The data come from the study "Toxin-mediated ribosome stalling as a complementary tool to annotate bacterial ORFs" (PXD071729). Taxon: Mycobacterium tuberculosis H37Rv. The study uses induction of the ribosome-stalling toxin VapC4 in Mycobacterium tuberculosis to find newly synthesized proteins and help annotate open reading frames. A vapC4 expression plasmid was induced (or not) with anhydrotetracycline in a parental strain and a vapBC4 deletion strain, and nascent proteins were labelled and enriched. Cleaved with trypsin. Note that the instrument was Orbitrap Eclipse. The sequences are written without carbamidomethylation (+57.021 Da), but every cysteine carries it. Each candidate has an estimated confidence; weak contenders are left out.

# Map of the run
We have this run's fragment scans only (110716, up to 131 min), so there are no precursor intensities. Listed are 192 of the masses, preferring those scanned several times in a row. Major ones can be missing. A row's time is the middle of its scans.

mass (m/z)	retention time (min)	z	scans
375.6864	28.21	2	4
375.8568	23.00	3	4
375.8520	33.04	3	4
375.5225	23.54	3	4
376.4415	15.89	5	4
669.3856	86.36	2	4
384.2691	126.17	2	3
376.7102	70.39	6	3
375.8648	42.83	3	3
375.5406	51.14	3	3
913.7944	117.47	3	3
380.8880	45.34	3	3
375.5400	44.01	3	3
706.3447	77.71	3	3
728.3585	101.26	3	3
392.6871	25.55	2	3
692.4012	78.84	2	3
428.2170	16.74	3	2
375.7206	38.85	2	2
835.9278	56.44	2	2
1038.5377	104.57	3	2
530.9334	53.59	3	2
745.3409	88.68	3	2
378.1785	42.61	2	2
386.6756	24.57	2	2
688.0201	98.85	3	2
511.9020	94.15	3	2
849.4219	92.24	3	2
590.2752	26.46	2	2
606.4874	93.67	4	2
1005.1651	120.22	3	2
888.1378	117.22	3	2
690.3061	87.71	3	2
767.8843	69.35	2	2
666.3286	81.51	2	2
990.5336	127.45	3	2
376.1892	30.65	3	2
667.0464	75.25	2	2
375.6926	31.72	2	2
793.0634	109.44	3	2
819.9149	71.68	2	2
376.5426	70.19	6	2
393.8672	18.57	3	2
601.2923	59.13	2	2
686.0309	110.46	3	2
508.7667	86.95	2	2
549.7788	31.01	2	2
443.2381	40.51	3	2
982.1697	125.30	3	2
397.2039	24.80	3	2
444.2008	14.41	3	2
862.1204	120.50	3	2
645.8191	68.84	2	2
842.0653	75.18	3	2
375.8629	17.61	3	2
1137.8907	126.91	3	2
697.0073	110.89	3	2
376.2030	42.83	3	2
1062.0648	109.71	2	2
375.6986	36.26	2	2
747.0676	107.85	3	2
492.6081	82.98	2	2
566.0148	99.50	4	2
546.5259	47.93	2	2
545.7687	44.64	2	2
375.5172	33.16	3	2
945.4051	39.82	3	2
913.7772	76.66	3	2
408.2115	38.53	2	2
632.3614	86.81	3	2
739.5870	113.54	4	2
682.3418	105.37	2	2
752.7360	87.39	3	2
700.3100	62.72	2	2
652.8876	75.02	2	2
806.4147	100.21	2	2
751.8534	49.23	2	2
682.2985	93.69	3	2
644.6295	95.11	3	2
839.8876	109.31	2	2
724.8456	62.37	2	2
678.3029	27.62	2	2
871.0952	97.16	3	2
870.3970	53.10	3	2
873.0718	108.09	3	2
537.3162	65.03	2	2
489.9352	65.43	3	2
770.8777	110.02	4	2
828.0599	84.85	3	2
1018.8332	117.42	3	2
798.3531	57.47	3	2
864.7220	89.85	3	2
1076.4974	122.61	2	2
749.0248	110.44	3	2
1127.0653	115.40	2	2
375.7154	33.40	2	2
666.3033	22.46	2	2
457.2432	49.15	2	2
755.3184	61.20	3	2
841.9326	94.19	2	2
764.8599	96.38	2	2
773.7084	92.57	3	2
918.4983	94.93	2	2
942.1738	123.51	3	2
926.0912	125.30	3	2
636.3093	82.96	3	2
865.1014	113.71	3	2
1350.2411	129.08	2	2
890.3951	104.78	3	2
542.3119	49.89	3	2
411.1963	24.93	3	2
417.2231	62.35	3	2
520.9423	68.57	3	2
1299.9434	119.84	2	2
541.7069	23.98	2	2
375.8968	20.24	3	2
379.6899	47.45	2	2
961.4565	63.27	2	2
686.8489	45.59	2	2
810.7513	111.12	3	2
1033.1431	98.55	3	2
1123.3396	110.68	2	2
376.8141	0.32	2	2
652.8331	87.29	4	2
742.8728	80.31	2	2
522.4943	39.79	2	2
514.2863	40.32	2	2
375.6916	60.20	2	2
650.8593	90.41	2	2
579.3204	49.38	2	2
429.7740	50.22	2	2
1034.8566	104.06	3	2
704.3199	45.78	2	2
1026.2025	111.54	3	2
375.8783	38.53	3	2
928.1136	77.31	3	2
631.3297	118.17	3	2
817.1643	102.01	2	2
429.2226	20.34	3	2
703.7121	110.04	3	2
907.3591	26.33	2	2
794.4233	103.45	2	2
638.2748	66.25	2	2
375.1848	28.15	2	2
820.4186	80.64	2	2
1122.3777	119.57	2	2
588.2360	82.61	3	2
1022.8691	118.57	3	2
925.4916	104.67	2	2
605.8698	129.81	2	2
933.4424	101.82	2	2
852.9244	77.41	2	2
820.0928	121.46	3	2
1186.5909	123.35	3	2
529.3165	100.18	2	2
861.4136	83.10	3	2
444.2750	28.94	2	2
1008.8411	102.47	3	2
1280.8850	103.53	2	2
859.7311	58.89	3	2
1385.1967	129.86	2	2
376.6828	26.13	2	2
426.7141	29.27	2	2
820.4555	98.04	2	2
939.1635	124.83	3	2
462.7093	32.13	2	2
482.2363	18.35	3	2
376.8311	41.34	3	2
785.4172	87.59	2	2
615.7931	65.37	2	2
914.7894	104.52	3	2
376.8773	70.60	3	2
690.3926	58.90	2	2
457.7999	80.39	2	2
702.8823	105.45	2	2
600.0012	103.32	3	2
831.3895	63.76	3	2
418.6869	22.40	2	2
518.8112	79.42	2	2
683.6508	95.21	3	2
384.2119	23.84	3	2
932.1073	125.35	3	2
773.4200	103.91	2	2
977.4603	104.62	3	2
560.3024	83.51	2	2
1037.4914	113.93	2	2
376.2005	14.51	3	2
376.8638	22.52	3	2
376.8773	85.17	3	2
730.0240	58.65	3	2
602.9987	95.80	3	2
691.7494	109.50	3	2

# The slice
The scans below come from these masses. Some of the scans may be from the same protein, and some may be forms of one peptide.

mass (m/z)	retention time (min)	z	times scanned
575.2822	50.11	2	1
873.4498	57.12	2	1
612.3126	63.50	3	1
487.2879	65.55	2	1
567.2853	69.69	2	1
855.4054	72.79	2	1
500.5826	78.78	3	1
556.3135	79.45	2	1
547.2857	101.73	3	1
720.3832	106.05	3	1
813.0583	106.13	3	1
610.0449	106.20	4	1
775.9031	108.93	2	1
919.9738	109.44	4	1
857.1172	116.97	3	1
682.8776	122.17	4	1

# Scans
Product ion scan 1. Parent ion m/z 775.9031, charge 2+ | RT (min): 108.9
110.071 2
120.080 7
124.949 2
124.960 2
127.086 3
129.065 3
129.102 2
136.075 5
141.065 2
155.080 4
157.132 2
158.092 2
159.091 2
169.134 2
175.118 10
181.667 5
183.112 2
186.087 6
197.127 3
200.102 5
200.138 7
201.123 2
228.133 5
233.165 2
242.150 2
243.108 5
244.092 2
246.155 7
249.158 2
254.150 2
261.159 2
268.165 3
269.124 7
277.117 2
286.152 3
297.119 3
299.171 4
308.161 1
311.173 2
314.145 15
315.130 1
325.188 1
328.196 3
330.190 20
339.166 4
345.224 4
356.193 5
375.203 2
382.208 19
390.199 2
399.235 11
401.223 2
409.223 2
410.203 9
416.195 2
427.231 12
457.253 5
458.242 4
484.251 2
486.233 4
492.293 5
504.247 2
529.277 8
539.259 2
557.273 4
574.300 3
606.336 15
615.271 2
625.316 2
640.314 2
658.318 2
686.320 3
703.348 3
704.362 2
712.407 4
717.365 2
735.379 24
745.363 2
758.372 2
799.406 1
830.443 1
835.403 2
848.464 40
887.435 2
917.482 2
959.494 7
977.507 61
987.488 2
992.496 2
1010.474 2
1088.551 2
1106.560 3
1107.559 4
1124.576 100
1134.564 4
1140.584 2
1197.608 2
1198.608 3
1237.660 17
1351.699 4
Rank 1: AGANLFELENFVAR (confidence 0.99)
Peaks accounted for: y1 175.118, y2 246.155, y3 345.224, y4 492.293, y5 606.336, y6 735.379, y7 848.464, y8 977.507, y9 1124.576, y10 1237.660, y11 1351.699, b2 129.065, b3 200.102, b4 314.145, b5 427.231, b6 574.300, b7 703.348, y1-NH3 158.092, y3-NH3 328.196, y6-H2O 717.365, y7-H2O 830.443, y8-H2O 959.494, y9-H2O 1106.560, y9-NH3 1107.559, b4-NH3 297.119, b5-H2O 409.223, b5-NH3 410.203, b6-NH3 557.273, b7-NH3 686.320, b8-NH3 799.406, a4 286.152, a5 399.235, internal AN 186.087, internal NL-CO 200.138, internal NL 228.133, internal LF-CO 233.165, internal GAN 243.108, internal EN 244.092, internal LF 261.159, internal FE 277.117, internal ANL 299.171, internal GANL 356.193, internal NLF 375.203, internal NLFE 504.247, F immonium 120.080

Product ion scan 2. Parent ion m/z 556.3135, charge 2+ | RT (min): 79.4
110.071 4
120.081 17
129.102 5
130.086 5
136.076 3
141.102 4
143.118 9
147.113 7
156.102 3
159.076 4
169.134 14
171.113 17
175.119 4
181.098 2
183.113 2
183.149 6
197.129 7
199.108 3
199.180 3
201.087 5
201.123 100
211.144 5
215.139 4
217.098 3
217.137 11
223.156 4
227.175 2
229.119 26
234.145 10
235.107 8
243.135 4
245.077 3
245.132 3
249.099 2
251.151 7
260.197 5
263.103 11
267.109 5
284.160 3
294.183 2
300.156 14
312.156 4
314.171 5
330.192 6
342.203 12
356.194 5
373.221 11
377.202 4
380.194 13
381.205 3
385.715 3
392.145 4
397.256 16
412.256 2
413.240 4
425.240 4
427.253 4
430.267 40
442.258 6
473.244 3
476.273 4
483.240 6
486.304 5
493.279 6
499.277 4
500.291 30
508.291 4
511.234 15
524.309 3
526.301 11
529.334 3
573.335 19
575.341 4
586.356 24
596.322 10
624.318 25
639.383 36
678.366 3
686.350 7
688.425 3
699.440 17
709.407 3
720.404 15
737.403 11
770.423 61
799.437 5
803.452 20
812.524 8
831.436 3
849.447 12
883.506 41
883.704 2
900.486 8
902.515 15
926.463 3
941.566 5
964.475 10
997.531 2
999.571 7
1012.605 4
Rank 1: DIIMLEHIK (confidence 0.99)
Peaks accounted for: y1 147.113, y2 260.197, y3 397.256, y4 526.301, y5 639.383, y6 770.423, y6++ 385.715, y7 883.506, y7++ 442.258, b2 229.119, b3 342.203, b4 473.244, y1-H2O 129.102, y1-NH3 130.086, y4-H2O 508.291, y6-NH3++ 377.202, a2 201.123, internal LEH 380.194, internal LEHI 493.279, internal MLEH 511.234, H immonium 110.071
Probable co-eluting peptide: VAELLGVPVSK/2 at m/z 556.34, with b2 171.113, y2 234.145, b3 300.156, b4 413.240, y4 430.267, y5 529.334, y6 586.356, y7 699.440, y8 812.524, y9 941.566, y10 1012.605

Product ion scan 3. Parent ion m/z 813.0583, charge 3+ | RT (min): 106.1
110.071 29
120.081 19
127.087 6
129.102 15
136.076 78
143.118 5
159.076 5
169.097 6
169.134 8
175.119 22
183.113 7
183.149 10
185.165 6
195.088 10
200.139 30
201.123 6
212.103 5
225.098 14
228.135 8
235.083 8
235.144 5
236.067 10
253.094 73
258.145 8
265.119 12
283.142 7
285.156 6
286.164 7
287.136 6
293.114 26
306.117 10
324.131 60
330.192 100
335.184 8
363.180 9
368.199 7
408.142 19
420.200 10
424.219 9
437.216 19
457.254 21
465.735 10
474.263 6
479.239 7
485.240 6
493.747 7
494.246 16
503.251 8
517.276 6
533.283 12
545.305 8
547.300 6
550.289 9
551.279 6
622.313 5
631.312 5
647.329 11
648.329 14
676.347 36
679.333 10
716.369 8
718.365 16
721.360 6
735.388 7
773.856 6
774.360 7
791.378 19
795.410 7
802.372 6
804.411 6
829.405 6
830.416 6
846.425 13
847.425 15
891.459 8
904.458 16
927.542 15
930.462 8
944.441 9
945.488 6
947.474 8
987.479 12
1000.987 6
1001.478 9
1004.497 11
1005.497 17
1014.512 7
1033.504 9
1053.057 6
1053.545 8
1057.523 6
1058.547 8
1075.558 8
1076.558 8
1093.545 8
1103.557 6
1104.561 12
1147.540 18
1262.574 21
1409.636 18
Rank 1: DHAILGNIGHFDNEIDMAGLER (confidence 0.99)
Peaks accounted for: y1 175.119, y4 474.263, y5 545.305, y6 676.347, y7 791.378, y8 904.458, y9 1033.504, y10 1147.540, y11 1262.574, y12 1409.636, y13++ 773.856, y14++ 802.372, y17++ 944.441, y18++ 1000.987, y19++ 1057.523, b2 253.094, b3 324.131, b4 437.216, b7 721.360, b9 891.459, y2-NH3 287.136, y7-NH3 774.360, b2-H2O 235.083, b3-H2O 306.117, a2 225.098, internal LGN 285.156, H immonium 110.071, F immonium 120.081

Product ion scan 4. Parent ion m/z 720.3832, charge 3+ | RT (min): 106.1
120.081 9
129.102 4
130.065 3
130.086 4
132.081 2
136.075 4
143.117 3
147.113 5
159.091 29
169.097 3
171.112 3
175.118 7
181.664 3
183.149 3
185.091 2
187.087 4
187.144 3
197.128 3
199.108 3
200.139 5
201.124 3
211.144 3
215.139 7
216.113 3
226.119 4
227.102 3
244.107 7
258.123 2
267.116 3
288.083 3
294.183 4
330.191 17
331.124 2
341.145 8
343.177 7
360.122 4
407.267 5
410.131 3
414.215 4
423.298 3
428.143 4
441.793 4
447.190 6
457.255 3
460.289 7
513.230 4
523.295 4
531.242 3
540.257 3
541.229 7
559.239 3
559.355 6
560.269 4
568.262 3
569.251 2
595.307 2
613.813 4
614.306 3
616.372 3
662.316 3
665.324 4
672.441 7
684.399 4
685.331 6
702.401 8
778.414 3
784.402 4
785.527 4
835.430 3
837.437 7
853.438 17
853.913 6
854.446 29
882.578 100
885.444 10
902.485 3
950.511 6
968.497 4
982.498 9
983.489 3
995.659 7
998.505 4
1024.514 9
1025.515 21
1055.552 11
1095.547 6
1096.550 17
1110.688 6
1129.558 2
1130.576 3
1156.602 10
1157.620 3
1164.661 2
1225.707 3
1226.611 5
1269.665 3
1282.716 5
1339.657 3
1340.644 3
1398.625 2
Rank 1: no confident match
Part of the spectrum fits: GTGDDLPILVLTAR/2 at m/z 720.91, with y1 175.118, b4 331.124, y4 460.289, b6 559.239, y5 559.355, y6 672.441, y7 785.527, y8 882.578, y9 995.659, y10 1110.688, y11 1225.707

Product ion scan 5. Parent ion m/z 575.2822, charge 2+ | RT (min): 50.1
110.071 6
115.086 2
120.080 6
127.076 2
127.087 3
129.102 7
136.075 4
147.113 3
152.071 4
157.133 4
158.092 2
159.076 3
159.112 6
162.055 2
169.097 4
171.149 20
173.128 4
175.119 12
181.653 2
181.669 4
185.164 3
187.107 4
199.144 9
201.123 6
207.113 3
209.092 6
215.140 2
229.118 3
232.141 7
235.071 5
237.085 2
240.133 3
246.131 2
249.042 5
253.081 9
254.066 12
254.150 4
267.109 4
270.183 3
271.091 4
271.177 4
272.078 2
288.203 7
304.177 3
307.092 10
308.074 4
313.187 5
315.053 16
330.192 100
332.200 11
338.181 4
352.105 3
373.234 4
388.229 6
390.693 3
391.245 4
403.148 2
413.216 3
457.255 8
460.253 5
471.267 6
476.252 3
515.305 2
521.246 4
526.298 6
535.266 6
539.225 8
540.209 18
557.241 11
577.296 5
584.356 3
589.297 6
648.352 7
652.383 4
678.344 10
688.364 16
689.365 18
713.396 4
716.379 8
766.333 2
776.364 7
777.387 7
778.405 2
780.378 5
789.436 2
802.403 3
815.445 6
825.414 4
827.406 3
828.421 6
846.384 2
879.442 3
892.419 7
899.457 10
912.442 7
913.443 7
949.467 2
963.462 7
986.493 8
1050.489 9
Rank 1: VSADELM[Oxidation]AAAR (confidence 0.90)
Peaks accounted for: y1 175.119, y4 388.229, y5 535.266, y6 648.352, y7 777.387, y8 892.419, y9 963.462, y10 1050.489, b2 187.107, y1-NH3 158.092, y5-CH4SO 471.267, y7-CH4SO 713.396, y8-CH4SO 828.421, y9-CH4SO 899.457, y10-CH4SO 986.493, b2-H2O 169.097, b3-H2O 240.133, a2 159.112

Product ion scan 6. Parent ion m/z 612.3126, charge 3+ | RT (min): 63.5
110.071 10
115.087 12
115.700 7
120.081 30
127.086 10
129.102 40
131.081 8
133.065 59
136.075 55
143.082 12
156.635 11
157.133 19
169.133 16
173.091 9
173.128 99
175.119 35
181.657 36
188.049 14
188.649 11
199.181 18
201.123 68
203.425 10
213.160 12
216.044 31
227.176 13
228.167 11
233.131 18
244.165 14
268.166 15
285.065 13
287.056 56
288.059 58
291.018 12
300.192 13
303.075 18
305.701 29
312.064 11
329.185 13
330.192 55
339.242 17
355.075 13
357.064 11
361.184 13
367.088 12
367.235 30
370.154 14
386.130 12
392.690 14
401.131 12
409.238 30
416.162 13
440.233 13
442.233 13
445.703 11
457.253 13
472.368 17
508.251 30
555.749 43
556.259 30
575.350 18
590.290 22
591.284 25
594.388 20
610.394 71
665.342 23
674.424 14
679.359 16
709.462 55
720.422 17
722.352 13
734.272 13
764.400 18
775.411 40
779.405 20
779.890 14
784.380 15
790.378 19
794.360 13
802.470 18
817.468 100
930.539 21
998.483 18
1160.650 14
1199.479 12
Rank 1: not identified

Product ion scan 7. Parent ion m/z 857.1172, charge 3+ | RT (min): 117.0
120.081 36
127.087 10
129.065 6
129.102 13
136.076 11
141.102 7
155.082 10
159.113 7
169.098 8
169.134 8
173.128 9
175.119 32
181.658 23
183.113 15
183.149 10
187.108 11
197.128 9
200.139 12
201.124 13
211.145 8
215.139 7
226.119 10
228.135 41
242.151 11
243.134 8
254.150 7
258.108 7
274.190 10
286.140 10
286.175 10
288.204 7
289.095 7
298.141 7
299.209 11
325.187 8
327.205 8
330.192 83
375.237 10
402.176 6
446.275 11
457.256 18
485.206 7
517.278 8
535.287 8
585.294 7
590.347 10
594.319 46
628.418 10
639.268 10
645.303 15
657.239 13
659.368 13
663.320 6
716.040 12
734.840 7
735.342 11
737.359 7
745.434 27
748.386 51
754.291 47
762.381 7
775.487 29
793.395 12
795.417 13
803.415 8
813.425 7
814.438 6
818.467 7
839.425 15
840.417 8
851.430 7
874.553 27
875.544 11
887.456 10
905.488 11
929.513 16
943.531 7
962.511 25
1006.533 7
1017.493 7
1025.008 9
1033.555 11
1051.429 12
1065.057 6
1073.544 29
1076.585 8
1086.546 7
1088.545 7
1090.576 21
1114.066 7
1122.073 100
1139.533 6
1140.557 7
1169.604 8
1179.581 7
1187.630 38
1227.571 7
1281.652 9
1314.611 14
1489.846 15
Rank 1: AGVVPPAEEDDPAEW[Trp->Kynurenin]KVFLNLLR (confidence 0.85) / anything else (confidence 0.15)
Peaks accounted for: y1 175.119, y2 288.204, y5 628.418, y6 775.487, y7 874.553, y12 1489.846, y12++ 745.434, y17++ 1025.008, y18++ 1073.544, y19++ 1122.073, b2 129.065, b3 228.135, b4 327.205, a3 200.139, a4 299.209, p-NH3+++ 851.430, internal PAE 298.141, internal KVF 375.237, internal PPAEED 639.268, internal PAEEDD 657.239, F immonium 120.081

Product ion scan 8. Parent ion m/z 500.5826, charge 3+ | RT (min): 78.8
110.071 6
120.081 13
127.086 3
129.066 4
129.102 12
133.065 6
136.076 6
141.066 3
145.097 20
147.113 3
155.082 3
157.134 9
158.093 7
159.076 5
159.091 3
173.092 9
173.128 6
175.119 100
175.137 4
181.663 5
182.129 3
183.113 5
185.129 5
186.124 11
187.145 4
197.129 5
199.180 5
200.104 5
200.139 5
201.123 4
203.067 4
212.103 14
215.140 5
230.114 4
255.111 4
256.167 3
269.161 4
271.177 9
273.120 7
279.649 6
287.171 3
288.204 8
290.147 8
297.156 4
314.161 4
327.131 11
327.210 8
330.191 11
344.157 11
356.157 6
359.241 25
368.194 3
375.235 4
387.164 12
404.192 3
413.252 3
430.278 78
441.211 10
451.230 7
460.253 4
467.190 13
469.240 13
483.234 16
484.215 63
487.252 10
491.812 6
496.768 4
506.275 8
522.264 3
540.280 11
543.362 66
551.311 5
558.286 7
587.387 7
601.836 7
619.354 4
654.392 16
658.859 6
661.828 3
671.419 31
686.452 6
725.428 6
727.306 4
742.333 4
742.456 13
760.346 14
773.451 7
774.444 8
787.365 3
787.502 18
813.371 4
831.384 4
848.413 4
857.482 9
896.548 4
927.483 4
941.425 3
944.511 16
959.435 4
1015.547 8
Rank 1: IAEHEM[Oxidation]PGLMSLR (confidence 0.98)
Peaks accounted for: y1 175.119, y2 288.204, y3 375.235, y4 506.275, y5 619.354, b2 185.129, b4 451.230, b6 727.306, y1-NH3 158.093, y2-NH3 271.177, a2 157.134, H immonium 110.071
Probable co-eluting peptide: TAGGSLASDAQLAALR/3 at m/z 501.27, with b2 173.092, b3 230.114, y3 359.241, y4 430.278, b6 487.252, y5 543.362, b7 558.286, y6 671.419, y7 742.456, b9 760.346, b10 831.384, y8 857.482, y9 944.511, y10 1015.547

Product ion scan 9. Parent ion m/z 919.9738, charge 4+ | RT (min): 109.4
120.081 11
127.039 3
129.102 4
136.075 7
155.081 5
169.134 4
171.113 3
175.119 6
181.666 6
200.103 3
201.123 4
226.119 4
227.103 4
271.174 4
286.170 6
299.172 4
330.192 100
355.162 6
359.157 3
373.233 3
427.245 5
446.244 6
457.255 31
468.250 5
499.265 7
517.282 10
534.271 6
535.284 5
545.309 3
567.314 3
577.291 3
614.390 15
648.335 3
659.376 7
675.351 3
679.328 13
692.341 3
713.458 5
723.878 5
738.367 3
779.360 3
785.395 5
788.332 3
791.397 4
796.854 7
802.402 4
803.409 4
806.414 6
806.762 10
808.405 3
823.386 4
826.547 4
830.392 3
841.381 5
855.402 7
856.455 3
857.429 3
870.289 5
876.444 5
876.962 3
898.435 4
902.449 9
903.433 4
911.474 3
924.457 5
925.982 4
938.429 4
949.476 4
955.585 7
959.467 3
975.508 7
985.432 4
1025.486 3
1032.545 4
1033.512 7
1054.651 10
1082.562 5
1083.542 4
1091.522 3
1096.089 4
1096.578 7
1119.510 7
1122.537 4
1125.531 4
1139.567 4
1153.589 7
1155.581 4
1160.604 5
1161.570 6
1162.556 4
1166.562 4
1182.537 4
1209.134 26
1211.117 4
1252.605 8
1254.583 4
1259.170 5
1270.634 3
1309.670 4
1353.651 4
Rank 1: AGAVFVEETEQVPEGAIVVFSAHGVAPTVHVSASER (confidence 0.99)
Peaks accounted for: y1 175.119, y6 648.335, y7 785.395, y10 1082.562, y11 1153.589, y11++ 577.291, y13 1309.670, y14++ 723.878, y17++ 876.444, y18++ 925.982, y19++ 975.508, y22++ 1096.089, y23++ 1160.604, y24++ 1209.134, y24+++ 806.414, b3 200.103, b4 299.172, b5 446.244, b6 545.309, b8 803.409, internal PEGA 355.162, internal TEQ 359.157, internal PEGAIV 567.314, F immonium 120.081

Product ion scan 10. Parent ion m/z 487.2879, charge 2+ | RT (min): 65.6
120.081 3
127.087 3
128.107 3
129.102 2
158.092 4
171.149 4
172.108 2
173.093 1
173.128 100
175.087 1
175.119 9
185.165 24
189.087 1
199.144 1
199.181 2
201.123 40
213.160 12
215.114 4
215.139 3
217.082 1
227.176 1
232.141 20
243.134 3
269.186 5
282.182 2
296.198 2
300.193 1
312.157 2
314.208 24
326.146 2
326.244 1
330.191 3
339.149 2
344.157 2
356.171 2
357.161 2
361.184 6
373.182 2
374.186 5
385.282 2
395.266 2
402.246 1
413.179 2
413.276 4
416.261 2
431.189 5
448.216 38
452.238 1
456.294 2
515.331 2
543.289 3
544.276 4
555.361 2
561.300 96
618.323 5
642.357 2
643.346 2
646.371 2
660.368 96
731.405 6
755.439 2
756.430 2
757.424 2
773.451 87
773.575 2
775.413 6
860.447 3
Rank 1: SIIVLSEGR (confidence 0.99)
Peaks accounted for: y1 175.119, y2 232.141, y3 361.184, y4 448.216, y5 561.300, y6 660.368, y7 773.451, b2 201.123, b3 314.208, b4 413.276, y1-NH3 158.092, y2-NH3 215.114, y3-NH3 344.157, y4-NH3 431.189, y5-H2O 543.289, y5-NH3 544.276, y6-H2O 642.357, y6-NH3 643.346, y7-H2O 755.439, y7-NH3 756.430, b3-H2O 296.198, b4-H2O 395.266, a2 173.128, a4 385.282, internal IV-CO 185.165, internal SE-CO 189.087, internal II-CO 199.181, internal IV 213.160, internal SE 217.082, internal II 227.176, internal VLS-H2O 282.182, internal VLS 300.193, internal IIV 326.244
Probable co-eluting peptide: VVEMVGALR/2 at m/z 487.28, with b2 199.144, y4 416.261, y5 515.331, y6 646.371, y7 775.413

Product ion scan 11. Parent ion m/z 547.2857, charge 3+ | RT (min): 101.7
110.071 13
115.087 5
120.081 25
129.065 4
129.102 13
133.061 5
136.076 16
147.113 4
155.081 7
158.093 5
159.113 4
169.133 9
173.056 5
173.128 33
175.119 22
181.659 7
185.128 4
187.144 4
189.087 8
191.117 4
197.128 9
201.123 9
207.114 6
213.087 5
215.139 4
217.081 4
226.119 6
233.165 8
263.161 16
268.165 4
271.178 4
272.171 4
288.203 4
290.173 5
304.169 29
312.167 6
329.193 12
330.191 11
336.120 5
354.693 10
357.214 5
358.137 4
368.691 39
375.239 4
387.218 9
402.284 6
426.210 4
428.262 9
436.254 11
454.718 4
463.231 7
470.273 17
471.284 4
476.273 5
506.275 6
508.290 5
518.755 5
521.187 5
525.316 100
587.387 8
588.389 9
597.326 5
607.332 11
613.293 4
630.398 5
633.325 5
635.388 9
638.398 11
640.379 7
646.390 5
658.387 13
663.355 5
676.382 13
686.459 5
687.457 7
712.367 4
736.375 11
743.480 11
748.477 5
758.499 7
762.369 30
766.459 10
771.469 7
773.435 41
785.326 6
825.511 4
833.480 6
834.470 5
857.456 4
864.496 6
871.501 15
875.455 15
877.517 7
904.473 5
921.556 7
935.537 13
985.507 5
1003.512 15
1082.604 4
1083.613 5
Compared with scan 8, this peptide measures about 140.11 Da heavier. The peaks in common include that scan's y1, y2, y3 and y4.
Rank 1: RIAEHEMPGLMSLR (confidence 0.99)
Peaks accounted for: y1 175.119, y2 288.203, y3 375.239, y4 506.275, y6 676.382, y7 773.435, y7++ 387.218, y8 904.473, b4 470.273, b5 607.332, b5++ 304.169, b6 736.375, b6++ 368.691, y1-NH3 158.093, y2-NH3 271.178, internal PGL 268.165, H immonium 110.071

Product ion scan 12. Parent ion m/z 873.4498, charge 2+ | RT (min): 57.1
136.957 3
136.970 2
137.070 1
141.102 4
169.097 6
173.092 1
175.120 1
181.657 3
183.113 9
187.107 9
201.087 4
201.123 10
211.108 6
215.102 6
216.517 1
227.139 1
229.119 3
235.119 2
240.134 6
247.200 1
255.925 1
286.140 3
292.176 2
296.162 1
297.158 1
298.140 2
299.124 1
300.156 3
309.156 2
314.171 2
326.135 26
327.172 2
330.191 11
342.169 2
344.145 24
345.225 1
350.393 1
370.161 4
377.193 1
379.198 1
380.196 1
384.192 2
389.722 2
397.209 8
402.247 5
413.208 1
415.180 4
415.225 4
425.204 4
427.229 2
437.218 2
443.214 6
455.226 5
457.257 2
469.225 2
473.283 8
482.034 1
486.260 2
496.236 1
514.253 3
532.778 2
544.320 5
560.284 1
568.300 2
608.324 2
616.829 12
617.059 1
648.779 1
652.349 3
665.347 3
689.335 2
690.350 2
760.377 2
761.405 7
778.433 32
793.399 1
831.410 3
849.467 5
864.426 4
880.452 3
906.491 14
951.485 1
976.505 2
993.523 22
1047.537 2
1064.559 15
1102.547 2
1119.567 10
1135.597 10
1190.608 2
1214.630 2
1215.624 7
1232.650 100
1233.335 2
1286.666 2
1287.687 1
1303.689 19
Rank 1: EVDVAPAASGAPHAAGGRL (confidence 0.99)
Peaks accounted for: y3 345.225, y4 402.247, y5 473.283, y6 544.320, y8 778.433, y9 849.467, y10 906.491, y11 993.523, y12 1064.559, y12++ 532.778, y13 1135.597, y13++ 568.300, y14 1232.650, y14++ 616.829, y15 1303.689, y15++ 652.349, b2 229.119, b3 344.145, b4 443.214, b5 514.253, y8-NH3 761.405, y11-NH3 976.505, y12-NH3 1047.537, y14-H2O 1214.630, y14-NH3 1215.624, y15-NH3 1286.666, b2-H2O 211.108, b3-H2O 326.135, b4-H2O 425.204, b5-H2O 496.236, a2 201.123, a5 486.260, internal AP-CO 141.102, internal AP 169.097, internal VD-CO 187.107, internal VD 215.102, internal PH 235.119, internal APA 240.134, internal DVA 286.140, internal VDV 314.171, internal APHA 377.193, internal PAASGA 455.226

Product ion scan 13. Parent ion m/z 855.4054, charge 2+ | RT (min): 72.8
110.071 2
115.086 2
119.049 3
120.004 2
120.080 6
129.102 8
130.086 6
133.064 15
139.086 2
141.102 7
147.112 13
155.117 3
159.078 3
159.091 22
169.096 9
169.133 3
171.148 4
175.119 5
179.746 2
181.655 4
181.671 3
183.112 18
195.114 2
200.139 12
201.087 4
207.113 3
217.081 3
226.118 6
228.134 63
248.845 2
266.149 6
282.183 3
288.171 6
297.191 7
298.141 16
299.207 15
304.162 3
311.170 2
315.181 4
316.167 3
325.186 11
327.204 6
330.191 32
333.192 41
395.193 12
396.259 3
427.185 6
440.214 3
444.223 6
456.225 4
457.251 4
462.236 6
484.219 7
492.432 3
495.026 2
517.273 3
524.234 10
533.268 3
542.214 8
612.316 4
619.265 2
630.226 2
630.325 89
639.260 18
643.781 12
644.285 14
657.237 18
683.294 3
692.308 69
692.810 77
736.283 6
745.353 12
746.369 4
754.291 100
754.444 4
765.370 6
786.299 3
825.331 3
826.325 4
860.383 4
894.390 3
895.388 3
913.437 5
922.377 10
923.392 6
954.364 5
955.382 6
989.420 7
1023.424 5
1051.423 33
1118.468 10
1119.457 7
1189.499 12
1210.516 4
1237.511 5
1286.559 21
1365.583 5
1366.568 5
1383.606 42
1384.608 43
Compared with scan 7, the neutral mass is about 859.53 Da lighter. Recurring here: scan 7's b3 and b4. Shifted by that mass, divided by the ion's charge: that scan's y12 to 630.325 (y5 here), y18++ to 643.781 (y11++ here), y19++ to 692.308 (y12++ here).
Rank 1: AGVVPPAEEDDPAEWK (confidence 0.99)
Peaks accounted for: y1 147.112, y2 333.192, y3 462.236, y4 533.268, y5 630.325, y6 745.353, y7 860.383, y8 989.420, y9 1118.468, y10 1189.499, y11 1286.559, y11++ 643.781, y12 1383.606, y12++ 692.308, b3 228.134, b4 327.204, y1-H2O 129.102, y1-NH3 130.086, y2-H2O 315.181, y2-NH3 316.167, y3-H2O 444.223, y5-H2O 612.316, y12-H2O 1365.583, y12-NH3 1366.568, y12-H2O++ 683.294, a3 200.139, a4 299.207, internal PA-CO 141.102, internal PA 169.096, internal PP 195.114, internal AE 201.087, internal PPA 266.149, internal PAE 298.141, internal PPAE 395.193, internal PAEE 427.185, internal PAEW 484.219, internal PPAEE 524.234, internal PAEED 542.214, internal PPAEED 639.260, internal PAEEDD 657.237, W immonium 159.091, y11++ iso1 644.285, y12++ iso1 692.810, y12 iso1 1384.608

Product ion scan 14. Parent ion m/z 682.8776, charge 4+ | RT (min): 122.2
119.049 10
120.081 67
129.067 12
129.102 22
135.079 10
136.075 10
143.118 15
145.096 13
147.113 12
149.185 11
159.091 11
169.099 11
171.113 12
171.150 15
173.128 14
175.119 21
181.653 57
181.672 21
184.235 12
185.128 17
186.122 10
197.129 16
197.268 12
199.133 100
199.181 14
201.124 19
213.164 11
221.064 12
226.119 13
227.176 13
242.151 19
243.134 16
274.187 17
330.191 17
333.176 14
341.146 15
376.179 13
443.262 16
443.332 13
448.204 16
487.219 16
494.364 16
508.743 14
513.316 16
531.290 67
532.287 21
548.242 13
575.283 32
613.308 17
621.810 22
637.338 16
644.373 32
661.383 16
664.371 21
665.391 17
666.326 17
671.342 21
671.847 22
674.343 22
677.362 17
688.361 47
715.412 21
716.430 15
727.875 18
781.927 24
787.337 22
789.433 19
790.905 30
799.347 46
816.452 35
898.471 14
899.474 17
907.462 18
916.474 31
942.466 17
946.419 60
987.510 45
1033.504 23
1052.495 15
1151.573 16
Rank 1: ISGSLHM[Oxidation]TVQTAVLIETLTALGAEVR via the M+2 peak (confidence 0.90)
Peaks accounted for: y1 175.119, y2 274.187, y5 531.290, y6 644.373, y7 715.412, y8 816.452, b2 201.124, b9 942.466, b12++ 621.810, b13++ 671.342, b14++ 727.875, b17++ 899.474, b12-NH3++ 613.308, a2 173.128, b13++ iso1 671.847

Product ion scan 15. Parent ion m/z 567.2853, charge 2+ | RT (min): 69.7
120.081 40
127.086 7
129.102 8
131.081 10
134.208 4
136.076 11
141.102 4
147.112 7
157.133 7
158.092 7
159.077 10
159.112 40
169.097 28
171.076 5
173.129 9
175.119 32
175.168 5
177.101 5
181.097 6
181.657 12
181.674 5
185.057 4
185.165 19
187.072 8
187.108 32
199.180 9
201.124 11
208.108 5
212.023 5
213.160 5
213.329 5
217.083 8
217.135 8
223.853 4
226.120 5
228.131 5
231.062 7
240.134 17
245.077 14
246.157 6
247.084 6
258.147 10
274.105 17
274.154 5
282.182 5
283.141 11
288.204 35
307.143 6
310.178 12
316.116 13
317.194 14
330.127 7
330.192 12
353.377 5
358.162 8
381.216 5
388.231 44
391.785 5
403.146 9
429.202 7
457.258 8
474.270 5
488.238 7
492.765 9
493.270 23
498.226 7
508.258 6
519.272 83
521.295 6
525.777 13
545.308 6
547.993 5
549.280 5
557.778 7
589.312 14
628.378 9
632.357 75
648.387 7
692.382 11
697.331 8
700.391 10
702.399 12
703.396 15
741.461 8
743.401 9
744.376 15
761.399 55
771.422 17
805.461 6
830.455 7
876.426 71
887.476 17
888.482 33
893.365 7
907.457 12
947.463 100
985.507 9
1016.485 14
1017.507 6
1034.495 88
Relative to scan 5, this peptide measures about 15.99 Da lighter. Recurring here: scan 5's b2, y1 and y4. Moved by the same mass: scan 5's y5 to 519.272, y6 to 632.357, y7 to 761.399, y8 to 876.426, y9 to 947.463.
Rank 1: VSADELMAAAR (confidence 0.99)
Peaks accounted for: y1 175.119, y2 246.157, y3 317.194, y4 388.231, y5 519.272, y6 632.357, y7 761.399, y8 876.426, y9 947.463, y10 1034.495, b2 187.108, b3 258.147, y1-NH3 158.092, y7-NH3 744.376, y10-H2O 1016.485, b2-H2O 169.097, b3-H2O 240.134, a2 159.112, internal SA-CO 131.081, internal SA 159.077, internal AD 187.072, internal DE-CO 217.083, internal DE 245.077, internal SAD 274.105, internal ADE 316.116, internal DEL 358.162, internal SADE 403.146, internal ADEL 429.202

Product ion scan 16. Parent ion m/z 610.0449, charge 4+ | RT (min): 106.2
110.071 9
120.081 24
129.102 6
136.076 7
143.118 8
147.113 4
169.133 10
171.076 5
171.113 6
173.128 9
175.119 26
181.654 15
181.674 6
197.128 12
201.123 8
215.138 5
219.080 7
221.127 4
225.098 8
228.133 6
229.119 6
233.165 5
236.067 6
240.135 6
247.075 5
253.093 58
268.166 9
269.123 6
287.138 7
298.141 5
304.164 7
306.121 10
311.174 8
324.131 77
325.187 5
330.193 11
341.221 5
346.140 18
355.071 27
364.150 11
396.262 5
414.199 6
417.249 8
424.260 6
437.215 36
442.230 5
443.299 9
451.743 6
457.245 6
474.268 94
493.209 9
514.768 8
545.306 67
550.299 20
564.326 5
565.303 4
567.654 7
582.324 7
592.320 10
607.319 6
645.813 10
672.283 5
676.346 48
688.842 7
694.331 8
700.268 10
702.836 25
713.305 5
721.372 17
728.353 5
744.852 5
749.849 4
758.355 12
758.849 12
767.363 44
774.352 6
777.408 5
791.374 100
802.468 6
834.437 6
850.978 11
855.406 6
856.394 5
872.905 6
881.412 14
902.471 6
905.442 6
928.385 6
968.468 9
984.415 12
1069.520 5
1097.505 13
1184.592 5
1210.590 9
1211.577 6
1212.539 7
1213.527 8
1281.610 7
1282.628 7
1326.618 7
The same neutral mass as scan 3, at another charge and at about the same time. Shared peaks include scan 3's b3, b4, b7, y1, y4, y5, y6 and y7.
Rank 1: DHAILGNIGHFDNEIDMAGLER (confidence 0.99)
Peaks accounted for: y1 175.119, y2 304.164, y3 417.249, y4 474.268, y5 545.306, y6 676.346, y7 791.374, b2 253.093, b3 324.131, b4 437.215, b5 550.299, b6 607.319, b7 721.372, b8 834.437, b10++ 514.768, b12++ 645.813, b13++ 702.836, b14++ 767.363, b16++ 881.412, y2-NH3 287.138, y4-NH3 457.245, y7-NH3 774.352, b3-H2O 306.121, b13-NH3++ 694.331, b14-H2O++ 758.355, b14-NH3++ 758.849, b16-NH3++ 872.905, a2 225.098, internal LG-CO 143.118, internal LG 171.113, internal ID-CO 201.123, internal DM-CO 219.080, internal NI 228.133, internal ID 229.119, internal DM 247.075, H immonium 110.071, F immonium 120.081

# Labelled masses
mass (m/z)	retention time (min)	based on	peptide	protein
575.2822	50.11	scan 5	VSADELM[Oxidation]AAAR	dgt
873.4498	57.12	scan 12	EVDVAPAASGAPHAAGGRL	bfrB
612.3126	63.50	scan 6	no label	-
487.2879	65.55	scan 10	SIIVLSEGR	ahcY
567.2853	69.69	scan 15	VSADELMAAAR	dgt
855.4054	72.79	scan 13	AGVVPPAEEDDPAEWK	ahcY
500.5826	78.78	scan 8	IAEHEM[Oxidation]PGLMSLR	ahcY
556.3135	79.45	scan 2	DIIMLEHIK	ahcY
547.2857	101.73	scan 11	RIAEHEMPGLMSLR	ahcY
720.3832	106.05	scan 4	no label	-
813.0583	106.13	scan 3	DHAILGNIGHFDNEIDMAGLER	ahcY
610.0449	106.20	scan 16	DHAILGNIGHFDNEIDMAGLER	ahcY
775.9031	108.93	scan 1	AGANLFELENFVAR	bfrB
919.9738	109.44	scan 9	AGAVFVEETEQVPEGAIVVFSAHGVAPTVHVSASER	ispH2
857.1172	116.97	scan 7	AGVVPPAEEDDPAEW[Trp->Kynurenin]KVFLNLLR	ahcY
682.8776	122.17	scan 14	ISGSLHM[Oxidation]TVQTAVLIETLTALGAEVR via the M+2 peak	ahcY

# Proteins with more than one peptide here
- Scans 1 and 12: 2 peptides of Bacterioferritin BfrB (bfrB, P9WNE5). These scans cover residues 149-181 of its 181 residues.
- Scans 2, 3, 7, 8, 10, 11, 13, 14 and 16: 8 peptides of Adenosylhomocysteinase (ahcY, P9WGV3). These scans cover residues 37-50, 64-89, 173-195, 342-350, 354-375 and 398-406 of its 495 residues.